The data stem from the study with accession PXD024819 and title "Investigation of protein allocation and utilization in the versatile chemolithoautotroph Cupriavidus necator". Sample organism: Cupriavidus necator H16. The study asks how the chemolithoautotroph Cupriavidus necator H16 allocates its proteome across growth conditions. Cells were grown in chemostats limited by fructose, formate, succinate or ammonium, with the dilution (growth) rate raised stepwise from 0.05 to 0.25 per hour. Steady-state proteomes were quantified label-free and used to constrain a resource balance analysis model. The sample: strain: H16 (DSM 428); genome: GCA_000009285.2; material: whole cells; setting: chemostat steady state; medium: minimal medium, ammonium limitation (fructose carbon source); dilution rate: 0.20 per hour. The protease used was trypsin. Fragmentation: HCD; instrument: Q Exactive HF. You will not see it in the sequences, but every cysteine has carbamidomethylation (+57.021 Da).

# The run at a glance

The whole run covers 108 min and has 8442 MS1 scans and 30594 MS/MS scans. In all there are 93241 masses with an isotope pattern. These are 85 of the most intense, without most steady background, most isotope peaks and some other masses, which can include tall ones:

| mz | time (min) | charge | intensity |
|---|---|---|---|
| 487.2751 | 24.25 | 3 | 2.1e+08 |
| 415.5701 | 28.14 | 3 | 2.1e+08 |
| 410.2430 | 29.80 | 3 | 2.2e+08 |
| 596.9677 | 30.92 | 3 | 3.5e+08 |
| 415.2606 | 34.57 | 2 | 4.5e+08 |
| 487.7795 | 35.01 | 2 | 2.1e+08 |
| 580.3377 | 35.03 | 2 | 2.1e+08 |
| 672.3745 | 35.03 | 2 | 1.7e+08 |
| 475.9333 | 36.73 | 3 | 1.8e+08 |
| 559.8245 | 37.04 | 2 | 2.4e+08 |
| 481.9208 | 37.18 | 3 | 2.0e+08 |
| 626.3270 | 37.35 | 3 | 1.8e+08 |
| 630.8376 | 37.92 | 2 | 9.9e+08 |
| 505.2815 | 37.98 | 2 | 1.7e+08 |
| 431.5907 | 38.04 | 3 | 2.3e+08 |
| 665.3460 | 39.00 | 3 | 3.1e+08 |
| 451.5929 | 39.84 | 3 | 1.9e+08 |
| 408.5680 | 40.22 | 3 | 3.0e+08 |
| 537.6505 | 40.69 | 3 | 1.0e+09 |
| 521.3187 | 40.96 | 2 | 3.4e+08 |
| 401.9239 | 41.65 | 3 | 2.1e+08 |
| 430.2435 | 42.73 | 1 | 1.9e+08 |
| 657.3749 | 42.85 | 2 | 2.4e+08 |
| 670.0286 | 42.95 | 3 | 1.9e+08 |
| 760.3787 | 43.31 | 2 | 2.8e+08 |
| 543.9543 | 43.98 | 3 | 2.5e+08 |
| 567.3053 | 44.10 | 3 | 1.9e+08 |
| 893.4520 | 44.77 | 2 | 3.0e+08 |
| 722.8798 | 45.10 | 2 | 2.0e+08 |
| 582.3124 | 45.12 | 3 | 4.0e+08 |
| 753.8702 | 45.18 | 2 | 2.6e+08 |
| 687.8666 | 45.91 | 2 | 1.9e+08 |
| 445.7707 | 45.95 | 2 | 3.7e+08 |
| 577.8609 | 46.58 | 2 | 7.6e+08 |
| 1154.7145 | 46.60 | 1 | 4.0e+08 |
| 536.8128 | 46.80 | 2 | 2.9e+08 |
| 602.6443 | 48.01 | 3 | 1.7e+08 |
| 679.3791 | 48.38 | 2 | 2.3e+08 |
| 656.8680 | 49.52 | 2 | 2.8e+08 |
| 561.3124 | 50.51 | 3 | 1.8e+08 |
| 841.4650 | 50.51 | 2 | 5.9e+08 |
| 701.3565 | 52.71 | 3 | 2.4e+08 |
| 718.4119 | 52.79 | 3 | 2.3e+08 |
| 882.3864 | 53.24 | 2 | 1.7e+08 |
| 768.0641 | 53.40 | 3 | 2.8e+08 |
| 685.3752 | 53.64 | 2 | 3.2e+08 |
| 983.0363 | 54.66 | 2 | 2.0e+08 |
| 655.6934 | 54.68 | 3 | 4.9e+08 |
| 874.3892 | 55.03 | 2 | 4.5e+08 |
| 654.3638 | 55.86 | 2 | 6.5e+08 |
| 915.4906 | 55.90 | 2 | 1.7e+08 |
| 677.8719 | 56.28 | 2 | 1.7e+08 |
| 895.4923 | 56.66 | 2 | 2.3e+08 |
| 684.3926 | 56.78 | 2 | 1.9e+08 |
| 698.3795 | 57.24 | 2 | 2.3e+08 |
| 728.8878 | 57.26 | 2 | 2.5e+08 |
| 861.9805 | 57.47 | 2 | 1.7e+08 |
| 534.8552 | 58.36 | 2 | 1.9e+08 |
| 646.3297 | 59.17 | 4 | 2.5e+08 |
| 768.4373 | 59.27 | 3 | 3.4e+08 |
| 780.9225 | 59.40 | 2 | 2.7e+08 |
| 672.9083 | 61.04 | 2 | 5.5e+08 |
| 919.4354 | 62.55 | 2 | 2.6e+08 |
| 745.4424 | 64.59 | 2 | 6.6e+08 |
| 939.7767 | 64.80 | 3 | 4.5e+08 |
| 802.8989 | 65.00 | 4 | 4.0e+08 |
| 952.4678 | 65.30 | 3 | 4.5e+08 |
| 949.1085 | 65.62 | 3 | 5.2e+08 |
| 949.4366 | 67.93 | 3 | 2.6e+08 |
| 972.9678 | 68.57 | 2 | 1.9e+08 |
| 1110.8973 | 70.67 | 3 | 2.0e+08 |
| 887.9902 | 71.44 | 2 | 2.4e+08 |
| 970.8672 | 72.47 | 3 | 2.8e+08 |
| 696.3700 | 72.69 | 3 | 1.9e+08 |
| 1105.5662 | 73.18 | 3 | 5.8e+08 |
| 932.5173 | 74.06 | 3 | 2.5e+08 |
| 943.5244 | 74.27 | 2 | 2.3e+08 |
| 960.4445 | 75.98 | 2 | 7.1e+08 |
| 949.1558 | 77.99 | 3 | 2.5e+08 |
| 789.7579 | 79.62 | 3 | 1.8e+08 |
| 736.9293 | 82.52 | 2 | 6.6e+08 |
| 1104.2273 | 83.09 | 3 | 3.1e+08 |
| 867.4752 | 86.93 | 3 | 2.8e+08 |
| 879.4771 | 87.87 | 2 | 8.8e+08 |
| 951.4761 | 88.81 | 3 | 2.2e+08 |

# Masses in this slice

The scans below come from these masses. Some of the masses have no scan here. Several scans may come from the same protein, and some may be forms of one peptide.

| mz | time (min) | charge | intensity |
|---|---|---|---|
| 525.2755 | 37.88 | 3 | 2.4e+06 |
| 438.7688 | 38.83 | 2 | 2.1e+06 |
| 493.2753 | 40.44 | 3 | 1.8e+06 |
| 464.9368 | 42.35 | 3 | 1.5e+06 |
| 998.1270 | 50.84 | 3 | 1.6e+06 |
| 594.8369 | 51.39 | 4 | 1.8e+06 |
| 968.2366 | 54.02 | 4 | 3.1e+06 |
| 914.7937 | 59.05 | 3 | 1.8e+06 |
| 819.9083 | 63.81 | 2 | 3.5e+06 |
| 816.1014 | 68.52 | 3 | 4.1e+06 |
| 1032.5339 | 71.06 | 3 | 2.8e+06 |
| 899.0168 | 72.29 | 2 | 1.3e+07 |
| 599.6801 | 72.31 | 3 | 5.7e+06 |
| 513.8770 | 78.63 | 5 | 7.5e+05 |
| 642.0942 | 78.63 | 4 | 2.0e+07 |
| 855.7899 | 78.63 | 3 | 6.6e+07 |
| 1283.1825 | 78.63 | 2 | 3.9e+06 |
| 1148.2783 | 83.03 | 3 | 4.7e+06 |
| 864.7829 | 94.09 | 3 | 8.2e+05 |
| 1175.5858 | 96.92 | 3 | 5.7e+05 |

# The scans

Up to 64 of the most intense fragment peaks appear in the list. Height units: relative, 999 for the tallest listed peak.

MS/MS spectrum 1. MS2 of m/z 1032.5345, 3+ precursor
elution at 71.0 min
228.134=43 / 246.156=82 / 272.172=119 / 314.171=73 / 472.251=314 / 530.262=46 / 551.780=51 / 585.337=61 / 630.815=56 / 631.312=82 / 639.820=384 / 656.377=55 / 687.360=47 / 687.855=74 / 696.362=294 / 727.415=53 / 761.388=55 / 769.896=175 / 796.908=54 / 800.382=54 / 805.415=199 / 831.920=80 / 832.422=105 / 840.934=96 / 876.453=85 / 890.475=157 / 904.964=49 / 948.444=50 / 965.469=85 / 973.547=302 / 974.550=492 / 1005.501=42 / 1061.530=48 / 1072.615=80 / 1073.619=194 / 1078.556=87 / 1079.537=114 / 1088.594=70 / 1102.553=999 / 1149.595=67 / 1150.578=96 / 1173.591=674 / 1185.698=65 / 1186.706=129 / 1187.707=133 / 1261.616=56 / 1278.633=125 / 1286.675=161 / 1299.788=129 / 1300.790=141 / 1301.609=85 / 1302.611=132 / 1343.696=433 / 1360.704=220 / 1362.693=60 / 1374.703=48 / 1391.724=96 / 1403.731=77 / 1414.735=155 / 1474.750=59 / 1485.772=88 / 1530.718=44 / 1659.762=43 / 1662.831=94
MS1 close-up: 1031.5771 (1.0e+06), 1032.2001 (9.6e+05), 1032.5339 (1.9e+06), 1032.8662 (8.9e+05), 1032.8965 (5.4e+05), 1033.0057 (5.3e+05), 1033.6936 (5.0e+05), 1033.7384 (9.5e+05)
Suggested sequence: QVSDVHEAVIAELFAAAGIAPDYAALPEAR selected as M+1
Reliability: firm
Lower-ranked matches: n/a
Source protein: Phosphoenolpyruvate carboxylase (ppc, Q0K7M4)
Fragment matches: 228.134 b(2); 246.156 y(2); 314.171 internal-IAE; 472.251 y(4); 551.780 y(10)++; 585.337 y(5); 630.815 b(12)-H2O++; 631.312 b(12)-NH3++; 639.820 b(12)++; 656.377 y(6); 687.360 b(13)-H2O++; 687.855 b(13)-NH3++; 696.362 b(13)++; 727.415 y(7); 761.388 b(14)-NH3++; 769.896 b(14)++; 796.908 b(15)-NH3++; 805.415 b(15)++; 832.422 b(16)-NH3++; 840.934 b(16)++; 876.453 b(17)++; 890.475 y(8); 904.964 b(18)++; 948.444 b(9)-NH3; 965.469 b(9); 1005.501 y(9); 1061.530 b(10)-NH3; 1078.556 b(10); 1102.553 y(10); 1149.595 b(11); 1173.591 y(11); 1261.616 b(12)-NH3; 1278.633 b(12); 1286.675 y(12); 1343.696 y(13); 1360.704 b(27)++; 1374.703 b(13)-NH3; 1391.724 b(13); 1414.735 y(14); 1474.750 y(29)-H2O++; 1485.772 y(15)

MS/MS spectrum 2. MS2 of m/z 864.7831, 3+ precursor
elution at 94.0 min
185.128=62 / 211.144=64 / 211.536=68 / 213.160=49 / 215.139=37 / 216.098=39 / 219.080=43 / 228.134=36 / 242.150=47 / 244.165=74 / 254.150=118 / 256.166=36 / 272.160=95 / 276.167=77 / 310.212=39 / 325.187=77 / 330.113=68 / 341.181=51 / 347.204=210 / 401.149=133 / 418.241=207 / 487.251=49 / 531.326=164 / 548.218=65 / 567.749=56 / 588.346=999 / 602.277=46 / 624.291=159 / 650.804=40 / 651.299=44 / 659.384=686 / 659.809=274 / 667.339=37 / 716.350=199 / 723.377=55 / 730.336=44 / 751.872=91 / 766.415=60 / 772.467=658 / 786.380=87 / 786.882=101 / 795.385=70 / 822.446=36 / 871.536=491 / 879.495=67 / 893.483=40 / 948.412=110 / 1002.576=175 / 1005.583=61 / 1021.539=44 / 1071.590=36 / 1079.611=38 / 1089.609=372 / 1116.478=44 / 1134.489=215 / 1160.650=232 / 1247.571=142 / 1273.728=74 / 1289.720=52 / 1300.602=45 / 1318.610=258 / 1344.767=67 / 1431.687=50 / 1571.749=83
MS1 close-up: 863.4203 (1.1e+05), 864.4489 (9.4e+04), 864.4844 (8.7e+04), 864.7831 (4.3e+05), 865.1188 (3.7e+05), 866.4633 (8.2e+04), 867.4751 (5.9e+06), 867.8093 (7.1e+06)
Suggested sequence: GITSQDQSMWIALASMVLAGLAATR selected as M+1
Reliability: firm
Lower-ranked matches: n/a
Source protein: M48 family peptidase (E6A55_02805, A0AAE5ZBR9)
Fragment matches: 185.128 internal-IA; 213.160 internal-VL; 215.139 internal-IT; 216.098 internal-SQ; 219.080 internal-SM; 242.150 internal-LAG; 244.165 a(3); 254.150 b(3)-H2O; 256.166 internal-ALA; 272.160 b(3); 276.167 y(2); 341.181 b(4)-H2O; 347.204 y(3); 418.241 y(4); 487.251 b(5); 531.326 y(5); 588.346 y(6); 602.277 b(6); 659.384 y(7); 730.336 b(7); 772.467 y(8); 871.536 y(9); 948.412 b(9); 1002.576 y(10); 1071.590 y(11)-H2O; 1089.609 y(11); 1116.478 b(10)-H2O; 1134.489 b(10); 1160.650 y(12); 1247.571 b(11); 1273.728 y(13); 1300.602 b(12)-H2O; 1318.610 b(12); 1344.767 y(14); 1431.687 b(13); 1571.749 b(15)-H2O

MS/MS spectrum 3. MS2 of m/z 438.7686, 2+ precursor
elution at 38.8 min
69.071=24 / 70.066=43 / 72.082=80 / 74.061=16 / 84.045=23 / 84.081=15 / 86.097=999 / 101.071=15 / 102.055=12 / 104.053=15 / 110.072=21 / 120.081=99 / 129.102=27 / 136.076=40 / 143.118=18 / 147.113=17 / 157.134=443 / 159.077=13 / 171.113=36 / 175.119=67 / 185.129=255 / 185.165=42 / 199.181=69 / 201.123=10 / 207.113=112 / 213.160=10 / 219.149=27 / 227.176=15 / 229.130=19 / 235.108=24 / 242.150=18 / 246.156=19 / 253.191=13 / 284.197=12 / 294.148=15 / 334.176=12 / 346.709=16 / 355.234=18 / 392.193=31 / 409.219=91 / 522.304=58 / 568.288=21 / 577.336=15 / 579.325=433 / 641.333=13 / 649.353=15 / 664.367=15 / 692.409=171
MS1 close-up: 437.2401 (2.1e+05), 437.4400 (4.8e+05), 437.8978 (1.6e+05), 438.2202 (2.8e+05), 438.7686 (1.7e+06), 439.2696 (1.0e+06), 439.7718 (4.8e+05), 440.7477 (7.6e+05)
Suggested sequence: ALIGIYAR
Reliability: firm
Lower-ranked matches: n/a
Source protein: Phosphoenolpyruvate carboxylase (ppc, Q0K7M4)
Fragment matches: 86.097 immonium L/I; 136.076 immonium Y; 143.118 internal-IG-CO; 157.134 a(2); 171.113 internal-IG; 175.119 y(1); 185.129 b(2); 199.181 internal-LI-CO; 207.113 internal-YA-CO; 227.176 internal-LI; 229.130 y(2)-NH3; 235.108 internal-YA; 246.156 y(2); 284.197 internal-LIG; 334.176 internal-GIY; 346.709 y(6)++; 355.234 b(4); 392.193 y(3)-NH3; 409.219 y(3); 522.304 y(4); 579.325 y(5); 692.409 y(6)

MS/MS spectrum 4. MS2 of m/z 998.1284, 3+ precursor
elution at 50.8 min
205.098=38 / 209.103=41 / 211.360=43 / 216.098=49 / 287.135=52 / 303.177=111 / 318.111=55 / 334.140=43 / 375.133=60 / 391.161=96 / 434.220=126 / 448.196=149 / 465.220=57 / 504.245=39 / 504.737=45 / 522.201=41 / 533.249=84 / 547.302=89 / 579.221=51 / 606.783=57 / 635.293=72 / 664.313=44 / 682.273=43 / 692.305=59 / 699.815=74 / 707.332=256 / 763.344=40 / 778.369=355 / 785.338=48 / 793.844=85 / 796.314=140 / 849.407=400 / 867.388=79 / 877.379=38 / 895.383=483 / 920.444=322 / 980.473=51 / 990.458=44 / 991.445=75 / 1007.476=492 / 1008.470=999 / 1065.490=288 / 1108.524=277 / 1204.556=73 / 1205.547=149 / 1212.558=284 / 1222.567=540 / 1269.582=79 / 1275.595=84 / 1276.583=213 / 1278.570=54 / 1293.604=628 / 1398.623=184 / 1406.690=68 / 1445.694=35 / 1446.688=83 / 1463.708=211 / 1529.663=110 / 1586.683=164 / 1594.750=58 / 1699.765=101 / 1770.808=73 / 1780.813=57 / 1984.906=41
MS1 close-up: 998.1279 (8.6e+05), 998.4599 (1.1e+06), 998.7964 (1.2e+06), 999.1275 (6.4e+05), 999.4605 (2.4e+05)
Suggested sequence: HAQQGCNVIGFGEMGIANTSAAACLMQR
Reliability: firm
Lower-ranked matches: n/a
Source protein: Nicotinate-nucleotide--dimethylbenzimidazole phosphoribosyltransferase (cobT, Q0K7H7)
Fragment matches: 205.098 internal-GF; 209.103 b(2); 216.098 internal-NT; 287.135 internal-ANT; 303.177 y(2); 318.111 internal-GEM; 334.140 internal-FGE; 375.133 internal-GEMG; 391.161 internal-GFGE; 434.220 y(3); 448.196 b(8)++; 465.220 b(4); 504.245 y(9)++; 504.737 b(9)++; 533.249 b(10)++; 547.302 y(4); 606.783 b(11)++; 635.293 b(12)++; 682.273 b(6); 699.815 b(13)++; 707.332 y(5); 778.369 y(6); 785.338 b(15)-NH3++; 793.844 b(15)++; 796.314 b(7); 849.407 y(7); 867.388 a(8); 877.379 b(8)-H2O; 895.383 b(8); 920.444 y(8); 980.473 a(9); 990.458 b(9)-H2O; 991.445 b(9)-NH3; 1007.476 y(9); 1008.470 b(9); 1065.490 b(10); 1108.524 y(10); 1204.556 y(11)-H2O; 1205.547 y(11)-NH3; 1212.558 b(11); 1222.567 y(11); 1269.582 b(12); 1275.595 y(12)-H2O; 1276.583 y(12)-NH3; 1293.604 y(12); 1398.623 b(13); 1406.690 y(13); 1445.694 y(14)-H2O; 1446.688 y(14)-NH3; 1463.708 y(14); 1529.663 b(14); 1586.683 b(15); 1594.750 y(15); 1699.765 b(16); 1770.808 b(17); 1780.813 y(17); 1984.906 y(19)

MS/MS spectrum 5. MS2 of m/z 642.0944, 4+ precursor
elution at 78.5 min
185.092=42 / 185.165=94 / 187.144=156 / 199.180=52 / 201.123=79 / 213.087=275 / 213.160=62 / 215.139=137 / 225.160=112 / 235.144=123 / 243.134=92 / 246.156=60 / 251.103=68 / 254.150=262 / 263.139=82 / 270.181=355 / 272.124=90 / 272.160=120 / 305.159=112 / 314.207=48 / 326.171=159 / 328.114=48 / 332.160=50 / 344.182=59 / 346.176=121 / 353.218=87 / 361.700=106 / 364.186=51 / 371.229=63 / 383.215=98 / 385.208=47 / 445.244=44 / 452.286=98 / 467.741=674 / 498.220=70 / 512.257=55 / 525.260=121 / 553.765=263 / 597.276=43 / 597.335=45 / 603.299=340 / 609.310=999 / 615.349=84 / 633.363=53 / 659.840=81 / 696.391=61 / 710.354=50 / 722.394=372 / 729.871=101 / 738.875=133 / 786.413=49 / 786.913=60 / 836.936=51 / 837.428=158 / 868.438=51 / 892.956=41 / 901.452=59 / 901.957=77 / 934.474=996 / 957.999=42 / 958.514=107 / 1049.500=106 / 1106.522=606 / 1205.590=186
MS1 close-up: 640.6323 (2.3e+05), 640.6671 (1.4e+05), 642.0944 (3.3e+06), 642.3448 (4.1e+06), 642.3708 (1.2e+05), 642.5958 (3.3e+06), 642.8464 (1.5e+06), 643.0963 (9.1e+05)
Suggested sequence: GLVYSIIETLGTLVGDPDLPEHAR
Reliability: firm
Lower-ranked matches: n/a
Source protein: Major surface protein 3 (H16_A2393, Q0K933)
Fragment matches: 185.092 internal-DP-CO; 185.165 internal-LV-CO; 187.144 internal-TL-CO; 201.123 internal-SI; 213.087 internal-DP; 213.160 internal-LV; 215.139 internal-TL; 235.144 internal-VY-CO; 243.134 internal-IE; 246.156 y(2); 251.103 internal-YS; 254.150 internal-TLG-H2O; 263.139 internal-VY; 270.181 b(3); 272.124 internal-VGD; 272.160 internal-TLG; 305.159 y(5)++; 314.207 internal-SII; 326.171 internal-PDL; 328.114 internal-DPD; 344.182 internal-IET; 346.176 internal-YSI-H2O; 361.700 y(6)++; 364.186 internal-YSI; 371.229 internal-GTLV; 383.215 y(3); 385.208 internal-LVGD; 467.741 y(8)++; 512.257 y(4); 553.765 y(10)++; 603.299 y(11)++; 609.310 y(5); 615.349 b(6)-H2O; 633.363 b(6); 659.840 y(12)++; 722.394 y(6); 729.871 y(14)-H2O++; 738.875 y(14)++; 786.413 y(15)-H2O++; 786.913 y(15)-H2O++ isotope; 836.936 y(16)-H2O++; 837.428 y(7); 901.452 y(17)-H2O++; 901.957 y(17)-NH3++; 934.474 y(8); 957.999 y(18)-H2O++; 1049.500 y(9); 1106.522 y(10); 1205.590 y(11)

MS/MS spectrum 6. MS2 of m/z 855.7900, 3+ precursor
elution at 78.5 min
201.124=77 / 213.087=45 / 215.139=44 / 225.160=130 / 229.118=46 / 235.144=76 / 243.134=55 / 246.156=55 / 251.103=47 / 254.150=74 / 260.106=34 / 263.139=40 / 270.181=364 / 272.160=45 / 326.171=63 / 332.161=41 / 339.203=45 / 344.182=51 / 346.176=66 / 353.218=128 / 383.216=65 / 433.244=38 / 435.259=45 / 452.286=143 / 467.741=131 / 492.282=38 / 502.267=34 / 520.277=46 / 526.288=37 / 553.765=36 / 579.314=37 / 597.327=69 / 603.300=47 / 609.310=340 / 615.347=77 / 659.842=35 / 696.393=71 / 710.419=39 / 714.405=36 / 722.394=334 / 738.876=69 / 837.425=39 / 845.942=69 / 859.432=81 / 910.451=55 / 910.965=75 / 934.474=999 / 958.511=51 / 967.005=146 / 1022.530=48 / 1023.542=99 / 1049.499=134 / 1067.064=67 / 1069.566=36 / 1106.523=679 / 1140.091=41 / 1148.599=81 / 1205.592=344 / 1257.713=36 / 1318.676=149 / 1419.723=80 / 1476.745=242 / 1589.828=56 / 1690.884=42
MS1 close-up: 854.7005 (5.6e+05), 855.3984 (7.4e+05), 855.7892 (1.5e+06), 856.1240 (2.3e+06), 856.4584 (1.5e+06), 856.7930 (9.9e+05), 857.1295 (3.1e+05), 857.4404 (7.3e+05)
The same neutral mass as scan 5, at another charge and at about the same time. Recurring here: that scan's y(8)++, y(9), y(10), y(10)++, y(11), y(11)++, y(12)++ and y(14)++.
Suggested sequence: GLVYSIIETLGTLVGDPDLPEHAR
Reliability: firm
Lower-ranked matches: n/a
Source protein: Major surface protein 3 (H16_A2393, Q0K933)
Fragment matches: 201.124 internal-SI; 213.087 internal-DP; 215.139 internal-TL; 229.118 internal-DL; 235.144 internal-VY-CO; 243.134 internal-IE; 246.156 y(2); 251.103 internal-YS; 254.150 internal-TLG-H2O; 263.139 internal-VY; 270.181 b(3); 272.160 internal-TLG; 326.171 internal-PDL; 344.182 internal-IET; 383.216 y(3); 433.244 b(4); 467.741 y(8)++; 492.282 a(5); 502.267 b(5)-H2O; 520.277 b(5); 553.765 y(10)++; 603.300 y(11)++; 609.310 y(5); 615.347 b(6)-H2O; 659.842 y(12)++; 722.394 y(6); 738.876 y(14)++; 837.425 y(7); 845.942 y(16)++; 934.474 y(8); 967.005 y(18)++; 1023.542 y(19)++; 1049.499 y(9); 1067.064 y(20)++; 1106.523 y(10); 1140.091 y(21)-NH3++; 1148.599 y(21)++; 1205.592 y(11); 1318.676 y(12); 1419.723 y(13); 1476.745 y(14); 1589.828 y(15); 1690.884 y(16)

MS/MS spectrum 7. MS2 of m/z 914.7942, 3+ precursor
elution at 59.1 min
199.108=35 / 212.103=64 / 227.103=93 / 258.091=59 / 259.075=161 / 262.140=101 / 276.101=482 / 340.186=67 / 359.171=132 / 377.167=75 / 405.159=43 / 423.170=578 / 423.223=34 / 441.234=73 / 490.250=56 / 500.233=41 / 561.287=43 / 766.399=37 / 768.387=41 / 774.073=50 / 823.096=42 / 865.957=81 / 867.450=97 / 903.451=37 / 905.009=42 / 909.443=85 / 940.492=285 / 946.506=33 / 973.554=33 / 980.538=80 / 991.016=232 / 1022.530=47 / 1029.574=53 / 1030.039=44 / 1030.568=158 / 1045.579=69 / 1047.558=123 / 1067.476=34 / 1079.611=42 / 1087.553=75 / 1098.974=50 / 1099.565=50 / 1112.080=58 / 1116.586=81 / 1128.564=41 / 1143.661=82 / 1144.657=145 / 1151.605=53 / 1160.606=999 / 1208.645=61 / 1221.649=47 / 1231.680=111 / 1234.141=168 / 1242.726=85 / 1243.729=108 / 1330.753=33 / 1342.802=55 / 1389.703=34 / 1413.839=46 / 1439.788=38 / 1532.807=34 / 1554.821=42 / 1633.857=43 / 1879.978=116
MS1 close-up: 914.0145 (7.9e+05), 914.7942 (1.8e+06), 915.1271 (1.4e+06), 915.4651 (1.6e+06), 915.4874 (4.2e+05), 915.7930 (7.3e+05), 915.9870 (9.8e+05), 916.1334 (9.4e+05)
Suggested sequence: M(ox)QFPEITPLDDALRPELQAAIDDK
Reliability: firm
Lower-ranked matches: n/a
Source protein: Nicotinate-nucleotide--dimethylbenzimidazole phosphoribosyltransferase (cobT, Q0K7H7)
Fragment matches: 199.108 internal-TP; 212.103 b(2)-CH4SO; 227.103 internal-PE; 258.091 b(2)-H2O; 259.075 b(2)-NH3; 262.140 y(2); 276.101 b(2); 340.186 internal-PEI; 359.171 b(3)-CH4SO; 377.167 y(3); 405.159 b(3)-H2O; 423.170 b(3); 441.234 internal-PEIT; 490.250 y(4); 561.287 y(5); 774.073 y(21)+++; 823.096 y(22)+++; 940.492 y(17)++; 991.016 y(18)++; 1047.558 y(19)++; 1099.565 y(10); 1112.080 y(20)++; 1151.605 y(21)-H2O++; 1160.606 y(21)++; 1234.141 y(22)++; 1439.788 y(13); 1554.821 y(14); 1879.978 y(17)

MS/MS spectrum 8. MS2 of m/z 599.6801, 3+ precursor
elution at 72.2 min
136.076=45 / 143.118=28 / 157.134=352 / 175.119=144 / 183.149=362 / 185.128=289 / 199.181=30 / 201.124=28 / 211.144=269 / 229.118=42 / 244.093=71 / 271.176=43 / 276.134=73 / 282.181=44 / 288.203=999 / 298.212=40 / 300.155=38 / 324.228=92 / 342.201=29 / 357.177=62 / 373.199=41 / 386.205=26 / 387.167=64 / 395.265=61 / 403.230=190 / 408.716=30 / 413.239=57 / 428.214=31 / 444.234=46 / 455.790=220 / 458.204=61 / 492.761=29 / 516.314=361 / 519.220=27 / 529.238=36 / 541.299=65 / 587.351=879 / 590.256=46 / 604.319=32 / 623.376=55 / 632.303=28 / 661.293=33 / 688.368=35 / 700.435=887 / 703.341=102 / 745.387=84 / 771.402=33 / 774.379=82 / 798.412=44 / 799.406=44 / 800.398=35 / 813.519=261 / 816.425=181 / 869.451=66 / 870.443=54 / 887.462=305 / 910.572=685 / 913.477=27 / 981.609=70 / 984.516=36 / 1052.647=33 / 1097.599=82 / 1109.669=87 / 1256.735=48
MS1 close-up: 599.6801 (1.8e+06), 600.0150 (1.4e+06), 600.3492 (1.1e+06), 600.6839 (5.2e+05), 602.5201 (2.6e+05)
Suggested sequence: ALLDQFGAAPLLALDLR
Reliability: firm
Lower-ranked matches: n/a
Source protein: Nicotinate-nucleotide--dimethylbenzimidazole phosphoribosyltransferase (cobT, Q0K7H7)
Fragment matches: 157.134 a(2); 175.119 y(1); 183.149 internal-PL-CO; 185.128 b(2); 201.124 internal-LD-CO; 211.144 internal-PL; 229.118 internal-LD; 244.093 internal-DQ; 271.176 y(2)-NH3; 276.134 internal-QF; 282.181 internal-APL; 288.203 y(2); 298.212 b(3); 300.155 internal-ALD; 324.228 internal-PLL; 342.201 internal-LLD; 357.177 internal-LDQ; 386.205 y(3)-NH3; 395.265 internal-APLL; 403.230 y(3); 413.239 b(4); 455.790 y(8)++; 516.314 y(4); 541.299 b(5); 587.351 y(5); 623.376 internal-PLLALD; 688.368 b(6); 700.435 y(6); 745.387 b(7); 798.412 b(8)-H2O; 799.406 b(8)-NH3; 813.519 y(7); 816.425 b(8); 869.451 b(9)-H2O; 870.443 b(9)-NH3; 887.462 b(9); 910.572 y(8); 981.609 y(9); 984.516 b(10); 1052.647 y(10); 1097.599 b(11); 1109.669 y(11); 1256.735 y(12)

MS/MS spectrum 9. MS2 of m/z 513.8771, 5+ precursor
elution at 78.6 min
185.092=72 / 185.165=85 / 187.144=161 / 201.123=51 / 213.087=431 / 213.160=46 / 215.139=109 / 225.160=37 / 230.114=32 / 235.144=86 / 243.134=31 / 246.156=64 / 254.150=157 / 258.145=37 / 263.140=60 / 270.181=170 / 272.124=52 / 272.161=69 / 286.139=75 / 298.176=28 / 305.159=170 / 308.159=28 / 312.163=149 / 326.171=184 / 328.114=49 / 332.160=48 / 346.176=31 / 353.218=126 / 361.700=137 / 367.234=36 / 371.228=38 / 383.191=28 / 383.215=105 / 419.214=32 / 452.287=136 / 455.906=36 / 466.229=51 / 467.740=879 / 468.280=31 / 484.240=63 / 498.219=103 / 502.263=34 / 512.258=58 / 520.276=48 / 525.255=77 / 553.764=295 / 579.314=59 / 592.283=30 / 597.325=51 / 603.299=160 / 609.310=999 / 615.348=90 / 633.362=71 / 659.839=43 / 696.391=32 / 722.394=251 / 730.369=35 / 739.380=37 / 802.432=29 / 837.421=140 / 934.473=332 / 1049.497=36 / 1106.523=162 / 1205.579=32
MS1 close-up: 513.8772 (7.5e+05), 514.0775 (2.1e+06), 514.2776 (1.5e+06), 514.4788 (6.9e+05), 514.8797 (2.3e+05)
Same neutral mass as scan 5, in a different charge state and at about the same time. Shared peaks include scan 5's y(7), y(8), y(8)++, y(9), y(10), y(10)++, y(11)++ and y(12)++.
Suggested sequence: GLVYSIIETLGTLVGDPDLPEHAR
Reliability: firm
Lower-ranked matches: n/a
Source protein: Major surface protein 3 (H16_A2393, Q0K933)
Fragment matches: 185.092 internal-DP-CO; 185.165 internal-LV-CO; 187.144 internal-TL-CO; 201.123 internal-SI; 213.087 internal-DP; 213.160 internal-LV; 215.139 internal-TL; 235.144 internal-VY-CO; 243.134 internal-IE; 246.156 y(2); 254.150 internal-TLG-H2O; 263.140 internal-VY; 270.181 b(3); 272.124 internal-VGD; 272.161 internal-TLG; 305.159 y(5)++; 312.163 y(8)+++; 326.171 internal-PDL; 328.114 internal-DPD; 361.700 y(6)++; 371.228 internal-GTLV; 383.215 y(3); 419.214 y(7)++; 467.740 y(8)++; 502.263 b(5)-H2O; 512.258 y(4); 520.276 b(5); 525.255 y(9)++; 553.764 y(10)++; 592.283 y(5)-NH3; 603.299 y(11)++; 609.310 y(5); 615.348 b(6)-H2O; 633.362 b(6); 659.839 y(12)++; 722.394 y(6); 730.369 y(14)-NH3++; 837.421 y(7); 934.473 y(8); 1049.497 y(9); 1106.523 y(10)

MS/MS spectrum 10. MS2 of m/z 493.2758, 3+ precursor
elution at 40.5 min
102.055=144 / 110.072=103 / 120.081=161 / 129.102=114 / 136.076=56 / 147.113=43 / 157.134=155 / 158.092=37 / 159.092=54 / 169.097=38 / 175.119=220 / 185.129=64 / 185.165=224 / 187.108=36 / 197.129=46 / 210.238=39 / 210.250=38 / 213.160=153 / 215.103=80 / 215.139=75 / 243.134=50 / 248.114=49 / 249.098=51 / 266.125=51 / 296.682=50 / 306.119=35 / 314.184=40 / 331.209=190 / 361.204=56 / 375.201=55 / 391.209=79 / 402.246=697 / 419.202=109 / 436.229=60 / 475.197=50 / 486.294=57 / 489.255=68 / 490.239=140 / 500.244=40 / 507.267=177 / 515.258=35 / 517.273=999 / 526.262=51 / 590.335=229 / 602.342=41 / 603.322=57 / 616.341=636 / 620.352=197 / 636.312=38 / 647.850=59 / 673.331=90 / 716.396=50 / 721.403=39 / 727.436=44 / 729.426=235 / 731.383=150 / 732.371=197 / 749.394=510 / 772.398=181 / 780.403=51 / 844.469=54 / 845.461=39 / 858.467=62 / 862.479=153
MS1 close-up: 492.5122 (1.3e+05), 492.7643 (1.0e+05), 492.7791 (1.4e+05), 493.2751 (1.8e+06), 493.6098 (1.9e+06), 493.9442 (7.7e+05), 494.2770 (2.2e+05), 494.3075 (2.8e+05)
Suggested sequence: QHGIALEIVDAGVR
Reliability: firm
Lower-ranked matches: n/a
Source protein: Nicotinate-nucleotide--dimethylbenzimidazole phosphoribosyltransferase (cobT, Q0K7H7)
Fragment matches: 102.055 immonium E; 110.072 immonium H; 157.134 internal-IA-CO; 158.092 y(1)-NH3; 175.119 y(1); 185.129 internal-IA; 185.165 internal-IV-CO; 187.108 internal-VD-CO; 213.160 internal-IV; 215.103 internal-VD; 215.139 internal-LE-CO; 243.134 internal-LE; 248.114 b(2)-H2O; 249.098 b(2)-NH3; 266.125 b(2); 306.119 b(3)-NH3; 314.184 y(3)-NH3; 331.209 y(3); 375.201 b(7)++; 402.246 y(4); 419.202 b(4)-NH3; 436.229 b(4); 489.255 b(5)-H2O; 490.239 b(5)-NH3; 500.244 y(5)-NH3; 507.267 b(5); 517.273 y(5); 602.342 b(6)-H2O; 603.322 b(6)-NH3; 616.341 y(6); 620.352 b(6); 721.403 a(7); 729.426 y(7); 731.383 b(7)-H2O; 732.371 b(7)-NH3; 749.394 b(7); 844.469 b(8)-H2O; 858.467 y(8); 862.479 b(8)

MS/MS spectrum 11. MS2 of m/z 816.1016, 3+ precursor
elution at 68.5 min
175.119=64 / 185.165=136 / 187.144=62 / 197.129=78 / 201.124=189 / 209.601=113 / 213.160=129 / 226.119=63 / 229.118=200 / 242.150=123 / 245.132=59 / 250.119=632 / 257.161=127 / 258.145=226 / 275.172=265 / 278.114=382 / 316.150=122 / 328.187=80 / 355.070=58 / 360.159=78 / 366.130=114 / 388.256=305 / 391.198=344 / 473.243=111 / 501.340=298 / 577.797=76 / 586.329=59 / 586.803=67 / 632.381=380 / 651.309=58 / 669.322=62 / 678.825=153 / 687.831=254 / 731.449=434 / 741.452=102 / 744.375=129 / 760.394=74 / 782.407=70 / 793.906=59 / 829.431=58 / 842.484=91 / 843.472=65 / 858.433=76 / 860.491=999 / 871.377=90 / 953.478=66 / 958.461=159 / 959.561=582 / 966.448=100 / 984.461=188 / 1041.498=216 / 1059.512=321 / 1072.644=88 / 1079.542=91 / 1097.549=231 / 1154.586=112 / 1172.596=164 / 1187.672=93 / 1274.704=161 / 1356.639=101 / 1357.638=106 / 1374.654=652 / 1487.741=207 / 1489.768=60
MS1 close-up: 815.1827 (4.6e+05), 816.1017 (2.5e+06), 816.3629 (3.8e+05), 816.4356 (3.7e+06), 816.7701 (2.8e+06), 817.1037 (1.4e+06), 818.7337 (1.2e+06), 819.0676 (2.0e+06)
Suggested sequence: NYIISHTETLSDLVEVMLLQK
Reliability: firm
Lower-ranked matches: n/a
Source protein: Phosphoenolpyruvate carboxylase (ppc, Q0K7M4)
Fragment matches: 185.165 internal-LV-CO; 201.124 internal-IS; 213.160 internal-LV; 229.118 internal-DL; 242.150 internal-LQ; 245.132 internal-ML; 250.119 a(2); 257.161 y(2)-H2O; 258.145 y(2)-NH3; 275.172 y(2); 278.114 b(2); 316.150 internal-LSD; 328.187 internal-DLV; 360.159 internal-EVM; 388.256 y(3); 391.198 b(3); 473.243 internal-EVML; 501.340 y(4); 577.797 b(10)-H2O++; 586.803 b(10)++; 632.381 y(5); 678.825 b(12)-H2O++; 687.831 b(12)++; 731.449 y(6); 744.375 b(13)++; 793.906 b(14)++; 842.484 y(7)-H2O; 843.472 y(7)-NH3; 858.433 b(15)++; 860.491 y(7); 958.461 b(8); 959.561 y(8); 1041.498 b(9)-H2O; 1059.512 b(9); 1072.644 y(9); 1154.586 b(10)-H2O; 1172.596 b(10); 1187.672 y(10); 1274.704 y(11); 1356.639 b(12)-H2O; 1357.638 b(12)-NH3; 1374.654 b(12); 1487.741 b(13)

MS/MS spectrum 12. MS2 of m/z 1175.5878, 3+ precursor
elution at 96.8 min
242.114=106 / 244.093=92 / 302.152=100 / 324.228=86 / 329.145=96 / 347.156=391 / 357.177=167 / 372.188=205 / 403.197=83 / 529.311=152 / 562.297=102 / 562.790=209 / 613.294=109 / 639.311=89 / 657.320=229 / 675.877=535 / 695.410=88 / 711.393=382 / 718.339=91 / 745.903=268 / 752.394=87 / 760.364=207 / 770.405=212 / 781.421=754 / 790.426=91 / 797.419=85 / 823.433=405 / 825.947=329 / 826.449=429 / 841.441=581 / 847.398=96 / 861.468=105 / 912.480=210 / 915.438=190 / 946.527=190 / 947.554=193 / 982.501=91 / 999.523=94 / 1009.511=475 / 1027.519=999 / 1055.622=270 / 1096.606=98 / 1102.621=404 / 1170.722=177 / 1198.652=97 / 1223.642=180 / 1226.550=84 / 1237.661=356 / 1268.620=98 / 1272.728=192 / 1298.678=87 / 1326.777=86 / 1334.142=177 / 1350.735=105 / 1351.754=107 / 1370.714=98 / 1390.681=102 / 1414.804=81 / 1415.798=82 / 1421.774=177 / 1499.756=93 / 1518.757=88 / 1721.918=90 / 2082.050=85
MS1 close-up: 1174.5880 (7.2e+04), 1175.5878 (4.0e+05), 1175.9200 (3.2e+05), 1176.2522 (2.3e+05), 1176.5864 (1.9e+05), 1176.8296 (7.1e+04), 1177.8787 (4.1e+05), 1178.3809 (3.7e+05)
Suggested sequence: LGEGTGAALAWPLLASAAAFLNEM(ox)ATFSGAGVSTASP selected as M+1
Reliability: good
Lower-ranked matches: n/a
Source protein: Nicotinate-nucleotide--dimethylbenzimidazole phosphoribosyltransferase (cobT, Q0K7H7)
Fragment matches: 244.093 internal-GEG; 324.228 internal-PLL; 347.156 internal-STAS; 357.177 b(4); 639.311 b(8)-H2O; 657.320 b(8); 752.394 b(9)-H2O; 770.405 b(9); 823.433 b(10)-H2O; 841.441 b(10); 999.523 a(11); 1009.511 b(11)-H2O; 1027.519 b(11); 1237.661 b(13); 1350.735 b(14); 1421.774 b(15); 1721.918 b(19)

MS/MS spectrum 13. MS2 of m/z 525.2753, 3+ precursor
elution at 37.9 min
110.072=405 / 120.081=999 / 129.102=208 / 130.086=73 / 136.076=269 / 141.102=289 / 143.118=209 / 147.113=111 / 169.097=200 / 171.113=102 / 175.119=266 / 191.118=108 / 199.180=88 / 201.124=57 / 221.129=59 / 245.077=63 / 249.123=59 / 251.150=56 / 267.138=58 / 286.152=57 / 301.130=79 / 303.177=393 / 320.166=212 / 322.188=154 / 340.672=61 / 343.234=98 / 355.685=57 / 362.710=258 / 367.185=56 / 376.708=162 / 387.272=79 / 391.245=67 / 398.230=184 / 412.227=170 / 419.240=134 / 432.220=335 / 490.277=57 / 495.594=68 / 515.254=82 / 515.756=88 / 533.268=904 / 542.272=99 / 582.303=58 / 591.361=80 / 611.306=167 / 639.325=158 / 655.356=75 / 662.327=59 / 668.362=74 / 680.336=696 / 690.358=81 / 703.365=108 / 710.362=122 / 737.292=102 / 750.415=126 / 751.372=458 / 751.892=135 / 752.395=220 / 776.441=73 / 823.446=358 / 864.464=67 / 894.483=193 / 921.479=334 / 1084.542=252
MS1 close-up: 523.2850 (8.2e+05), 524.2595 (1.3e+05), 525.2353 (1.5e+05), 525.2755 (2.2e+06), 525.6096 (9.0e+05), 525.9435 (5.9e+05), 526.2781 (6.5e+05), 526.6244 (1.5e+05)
Suggested sequence: APALHYGLAFTEQR
Reliability: firm
Lower-ranked matches: n/a
Source protein: M48 family peptidase (E6A55_02805, A0AAE5ZBR9)
Fragment matches: 110.072 immonium H; 120.081 immonium F; 136.076 immonium Y; 141.102 a(2); 143.118 internal-GL-CO; 169.097 b(2); 171.113 internal-GL; 175.119 y(1); 221.129 internal-FT-CO; 249.123 internal-FT; 251.150 internal-LH; 267.138 y(4)++; 286.152 y(2)-NH3; 301.130 internal-HY; 303.177 y(2); 322.188 internal-ALH; 340.672 y(5)++; 355.685 b(7)++; 367.185 y(6)-H2O++; 412.227 b(8)++; 419.240 internal-PALH; 432.220 y(3); 490.277 b(5); 515.254 y(4)-H2O; 533.268 y(4); 582.303 internal-PALHY; 611.306 y(10)++; 639.325 internal-PALHYG; 662.327 y(5)-H2O; 680.336 y(5); 703.365 y(12)++; 710.362 b(7); 751.372 y(6); 751.892 y(13)++; 752.395 y(13)++ isotope; 823.446 b(8); 864.464 y(7); 894.483 b(9); 921.479 y(8); 1084.542 y(9)

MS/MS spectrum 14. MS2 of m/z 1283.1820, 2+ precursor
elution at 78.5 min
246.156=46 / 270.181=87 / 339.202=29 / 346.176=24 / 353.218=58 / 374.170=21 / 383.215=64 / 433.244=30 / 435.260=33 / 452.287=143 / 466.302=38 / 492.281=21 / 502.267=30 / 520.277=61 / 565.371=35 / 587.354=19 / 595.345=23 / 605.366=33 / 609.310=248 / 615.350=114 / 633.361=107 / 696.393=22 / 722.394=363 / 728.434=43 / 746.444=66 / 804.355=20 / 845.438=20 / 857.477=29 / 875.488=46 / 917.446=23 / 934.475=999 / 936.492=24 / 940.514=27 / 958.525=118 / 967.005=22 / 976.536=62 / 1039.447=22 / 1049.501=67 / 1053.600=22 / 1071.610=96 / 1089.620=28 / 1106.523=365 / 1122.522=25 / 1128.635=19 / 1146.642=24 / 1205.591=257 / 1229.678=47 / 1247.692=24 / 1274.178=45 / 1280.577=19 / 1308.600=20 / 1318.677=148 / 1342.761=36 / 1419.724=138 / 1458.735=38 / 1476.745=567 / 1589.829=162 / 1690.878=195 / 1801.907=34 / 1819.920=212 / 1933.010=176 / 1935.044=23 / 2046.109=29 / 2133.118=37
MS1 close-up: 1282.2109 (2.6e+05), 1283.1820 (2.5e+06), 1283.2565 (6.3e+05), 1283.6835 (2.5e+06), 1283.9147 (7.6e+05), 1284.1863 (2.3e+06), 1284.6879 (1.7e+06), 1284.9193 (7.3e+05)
Same neutral mass as scan 9, in a different charge state and at about the same time. Shared peaks include scan 9's b(6), y(2), y(3), y(5), y(6), y(8), y(9) and y(10).
Suggested sequence: GLVYSIIETLGTLVGDPDLPEHAR
Reliability: firm
Lower-ranked matches: n/a
Source protein: Major surface protein 3 (H16_A2393, Q0K933)
Fragment matches: 246.156 y(2); 270.181 b(3); 383.215 y(3); 433.244 b(4); 492.281 a(5); 502.267 b(5)-H2O; 520.277 b(5); 605.366 a(6); 609.310 y(5); 615.350 b(6)-H2O; 633.361 b(6); 722.394 y(6); 728.434 b(7)-H2O; 746.444 b(7); 857.477 b(8)-H2O; 875.488 b(8); 917.446 y(8)-NH3; 934.475 y(8); 958.525 b(9)-H2O; 967.005 y(18)++; 976.536 b(9); 1049.501 y(9); 1071.610 b(10)-H2O; 1089.620 b(10); 1106.523 y(10); 1128.635 b(11)-H2O; 1146.642 b(11); 1205.591 y(11); 1229.678 b(12)-H2O; 1247.692 b(12); 1274.178 prec-H2O++; 1318.677 y(12); 1342.761 b(13)-H2O; 1419.724 y(13); 1458.735 y(14)-H2O; 1476.745 y(14); 1589.829 y(15); 1690.878 y(16); 1801.907 y(17)-H2O; 1819.920 y(17); 1933.010 y(18); 2133.118 y(20)

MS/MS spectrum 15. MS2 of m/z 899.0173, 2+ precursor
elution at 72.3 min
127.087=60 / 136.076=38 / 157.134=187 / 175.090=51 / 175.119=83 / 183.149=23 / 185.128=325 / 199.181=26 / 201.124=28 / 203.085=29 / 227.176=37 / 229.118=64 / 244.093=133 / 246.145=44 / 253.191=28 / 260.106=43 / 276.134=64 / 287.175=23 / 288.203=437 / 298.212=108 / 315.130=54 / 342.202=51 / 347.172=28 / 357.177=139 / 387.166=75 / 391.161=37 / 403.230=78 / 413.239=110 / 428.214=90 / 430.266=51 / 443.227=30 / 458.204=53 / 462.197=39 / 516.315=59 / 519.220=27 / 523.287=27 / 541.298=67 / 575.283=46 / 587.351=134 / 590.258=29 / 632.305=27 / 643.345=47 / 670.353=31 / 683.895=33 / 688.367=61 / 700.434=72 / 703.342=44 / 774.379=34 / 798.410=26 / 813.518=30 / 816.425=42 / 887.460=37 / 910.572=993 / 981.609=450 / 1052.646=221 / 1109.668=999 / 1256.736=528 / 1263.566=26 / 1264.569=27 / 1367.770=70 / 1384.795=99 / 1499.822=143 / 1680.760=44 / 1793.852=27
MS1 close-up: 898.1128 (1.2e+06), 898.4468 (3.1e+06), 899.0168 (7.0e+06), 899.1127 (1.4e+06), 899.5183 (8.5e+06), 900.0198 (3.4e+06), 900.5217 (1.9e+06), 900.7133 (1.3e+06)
Same neutral mass as scan 8, at another charge and at about the same time. The peaks in common include scan 8's y(5), y(6), y(7), y(8), y(9), y(10), y(11) and y(12).
Suggested sequence: ALLDQFGAAPLLALDLR
Reliability: firm
Lower-ranked matches: n/a
Source protein: Nicotinate-nucleotide--dimethylbenzimidazole phosphoribosyltransferase (cobT, Q0K7H7)
Fragment matches: 157.134 a(2); 175.119 y(1); 185.128 b(2); 199.181 internal-LL-CO; 201.124 internal-LD-CO; 227.176 internal-LL; 229.118 internal-LD; 244.093 internal-DQ; 276.134 internal-QF; 288.203 y(2); 298.212 b(3); 342.202 internal-LLD; 347.172 internal-FGAA; 357.177 internal-LDQ; 391.161 internal-DQF; 403.230 y(3); 413.239 b(4); 516.315 y(4); 523.287 b(5)-H2O; 541.298 b(5); 587.351 y(5); 670.353 b(6)-H2O; 683.895 y(13)-H2O++; 688.367 b(6); 700.434 y(6); 798.410 b(8)-H2O; 813.518 y(7); 816.425 b(8); 887.460 b(9); 910.572 y(8); 981.609 y(9); 1052.646 y(10); 1109.668 y(11); 1256.736 y(12); 1367.770 y(13)-NH3; 1384.795 y(13); 1499.822 y(14)

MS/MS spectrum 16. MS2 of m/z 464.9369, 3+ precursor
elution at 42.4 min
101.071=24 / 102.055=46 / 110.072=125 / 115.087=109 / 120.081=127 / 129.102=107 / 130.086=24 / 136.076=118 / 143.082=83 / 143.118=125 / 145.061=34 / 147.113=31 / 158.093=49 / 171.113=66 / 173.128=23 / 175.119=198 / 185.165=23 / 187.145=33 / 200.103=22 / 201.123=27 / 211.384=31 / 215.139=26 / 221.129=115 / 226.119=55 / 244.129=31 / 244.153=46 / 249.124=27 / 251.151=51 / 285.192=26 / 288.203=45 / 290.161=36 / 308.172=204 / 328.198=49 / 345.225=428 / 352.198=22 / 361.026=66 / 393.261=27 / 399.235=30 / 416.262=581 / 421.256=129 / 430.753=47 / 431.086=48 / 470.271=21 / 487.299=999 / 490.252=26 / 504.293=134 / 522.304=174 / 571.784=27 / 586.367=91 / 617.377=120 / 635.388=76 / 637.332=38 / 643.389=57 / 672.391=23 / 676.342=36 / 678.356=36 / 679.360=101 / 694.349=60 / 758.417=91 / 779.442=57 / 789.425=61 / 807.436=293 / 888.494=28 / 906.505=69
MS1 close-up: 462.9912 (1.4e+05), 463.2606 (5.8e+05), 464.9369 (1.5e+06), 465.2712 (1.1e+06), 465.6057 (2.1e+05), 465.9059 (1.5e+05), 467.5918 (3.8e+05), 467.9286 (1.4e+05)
Suggested sequence: GIHLTIN(deam)GVAAGLR
Reliability: firm
Lower-ranked matches: n/a
Source protein: Phosphoenolpyruvate carboxylase (ppc, Q0K7M4)
Fragment matches: 110.072 immonium H; 115.087 internal-AA-CO; 143.082 internal-AA; 143.118 a(2); 158.093 y(1)-NH3; 171.113 b(2); 175.119 y(1); 187.145 internal-LT-CO; 200.103 internal-AAG; 215.139 internal-LT; 244.153 y(5)++; 251.151 internal-IH; 288.203 y(2); 290.161 b(3)-H2O; 308.172 b(3); 328.198 y(3)-NH3; 345.225 y(3); 352.198 internal-HLT; 393.261 a(4); 399.235 y(4)-NH3; 416.262 y(4); 421.256 b(4); 470.271 y(5)-NH3; 487.299 y(5); 504.293 b(5)-H2O; 522.304 b(5); 586.367 y(6); 617.377 b(6)-H2O; 635.388 b(6); 643.389 y(7); 758.417 y(8); 779.442 a(8); 789.425 b(8)-H2O; 807.436 b(8); 888.494 b(9)-H2O; 906.505 b(9)

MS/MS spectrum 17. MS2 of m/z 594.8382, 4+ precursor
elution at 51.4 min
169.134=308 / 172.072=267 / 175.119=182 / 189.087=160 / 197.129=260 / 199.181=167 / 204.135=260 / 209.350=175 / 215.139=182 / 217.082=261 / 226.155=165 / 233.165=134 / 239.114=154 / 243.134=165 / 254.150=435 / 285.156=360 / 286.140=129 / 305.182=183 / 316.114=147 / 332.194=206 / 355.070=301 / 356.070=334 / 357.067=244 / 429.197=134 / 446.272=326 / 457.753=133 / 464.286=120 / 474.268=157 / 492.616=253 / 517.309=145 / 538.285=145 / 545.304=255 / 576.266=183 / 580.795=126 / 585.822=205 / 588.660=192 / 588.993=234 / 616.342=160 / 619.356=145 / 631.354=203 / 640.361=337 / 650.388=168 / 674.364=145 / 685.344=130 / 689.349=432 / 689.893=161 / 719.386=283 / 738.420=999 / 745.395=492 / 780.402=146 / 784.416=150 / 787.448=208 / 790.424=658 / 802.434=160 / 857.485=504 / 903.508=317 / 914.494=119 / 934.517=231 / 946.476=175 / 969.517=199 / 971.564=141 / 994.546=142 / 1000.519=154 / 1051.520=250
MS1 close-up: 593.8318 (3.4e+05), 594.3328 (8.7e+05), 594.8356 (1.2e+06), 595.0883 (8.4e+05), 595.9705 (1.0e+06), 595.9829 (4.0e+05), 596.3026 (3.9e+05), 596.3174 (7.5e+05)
Suggested sequence: FLDEALIVPVLTAHPTEVQRK
Reliability: good
Lower-ranked matches: n/a
Source protein: Phosphoenolpyruvate carboxylase (ppc, Q0K7M4)
Fragment matches: 233.165 a(2); 254.150 y(6)+++; 316.114 internal-DEA; 429.197 internal-LDEA; 492.616 y(13)+++; 576.266 b(5); 619.356 internal-PVLTAH; 631.354 y(11)-H2O++; 640.361 y(11)++; 689.349 b(6); 689.893 y(12)++; 738.420 y(13)++; 784.416 b(7)-H2O; 802.434 b(7); 857.485 y(7); 994.546 y(8)

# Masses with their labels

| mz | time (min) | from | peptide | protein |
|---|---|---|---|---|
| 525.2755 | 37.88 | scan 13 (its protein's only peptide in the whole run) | APALHYGLAFTEQR | M48 family peptidase (A0AAE5ZBR9) (rests on one peptide) |
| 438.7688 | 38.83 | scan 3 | ALIGIYAR | ppc |
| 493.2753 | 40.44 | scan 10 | QHGIALEIVDAGVR | cobT |
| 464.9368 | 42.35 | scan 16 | GIHLTIN(deam)GVAAGLR | ppc |
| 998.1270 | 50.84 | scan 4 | HAQQGCNVIGFGEMGIANTSAAACLMQR | cobT |
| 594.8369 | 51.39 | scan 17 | FLDEALIVPVLTAHPTEVQRK | ppc |
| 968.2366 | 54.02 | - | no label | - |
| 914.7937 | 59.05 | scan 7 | M(ox)QFPEITPLDDALRPELQAAIDDK | cobT |
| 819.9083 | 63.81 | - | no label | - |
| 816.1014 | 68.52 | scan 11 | NYIISHTETLSDLVEVMLLQK | ppc |
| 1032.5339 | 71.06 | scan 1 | QVSDVHEAVIAELFAAAGIAPDYAALPEAR selected as M+1 | ppc |
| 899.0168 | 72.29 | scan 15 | ALLDQFGAAPLLALDLR | cobT |
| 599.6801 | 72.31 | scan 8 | ALLDQFGAAPLLALDLR | cobT |
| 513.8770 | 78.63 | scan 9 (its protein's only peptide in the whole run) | GLVYSIIETLGTLVGDPDLPEHAR | Major surface protein 3 (Q0K933) (rests on one peptide) |
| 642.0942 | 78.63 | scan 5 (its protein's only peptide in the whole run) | GLVYSIIETLGTLVGDPDLPEHAR | Major surface protein 3 (Q0K933) (rests on one peptide) |
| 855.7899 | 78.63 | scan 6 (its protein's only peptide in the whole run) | GLVYSIIETLGTLVGDPDLPEHAR | Major surface protein 3 (Q0K933) (rests on one peptide) |
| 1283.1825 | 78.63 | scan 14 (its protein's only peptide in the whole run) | GLVYSIIETLGTLVGDPDLPEHAR | Major surface protein 3 (Q0K933) (rests on one peptide) |
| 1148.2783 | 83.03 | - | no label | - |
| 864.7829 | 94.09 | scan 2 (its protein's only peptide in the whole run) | GITSQDQSMWIALASMVLAGLAATR selected as M+1 | M48 family peptidase (A0AAE5ZBR9) (rests on one peptide) |
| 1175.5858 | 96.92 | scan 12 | LGEGTGAALAWPLLASAAAFLNEM(ox)ATFSGAGVSTASP selected as M+1 | cobT |

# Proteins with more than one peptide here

- Scans 1, 3, 11, 16 and 17: 5 peptides of Phosphoenolpyruvate carboxylase (ppc, Q0K7M4). These scans cover residues 202-222, 411-418, 493-522, 572-592 and 996-1009 of its 1012 residues.
- Scans 2 and 13: 2 peptides of M48 family peptidase (E6A55_02805, A0AAE5ZBR9). These scans cover residues 259-283 and 422-435 of its 612 residues.
- Scans 4, 7, 8, 10, 12 and 15: 5 peptides of Nicotinate-nucleotide--dimethylbenzimidazole phosphoribosyltransferase (cobT, Q0K7H7). These scans cover residues 1-24, 99-112, 158-185 and 293-346 of its 346 residues.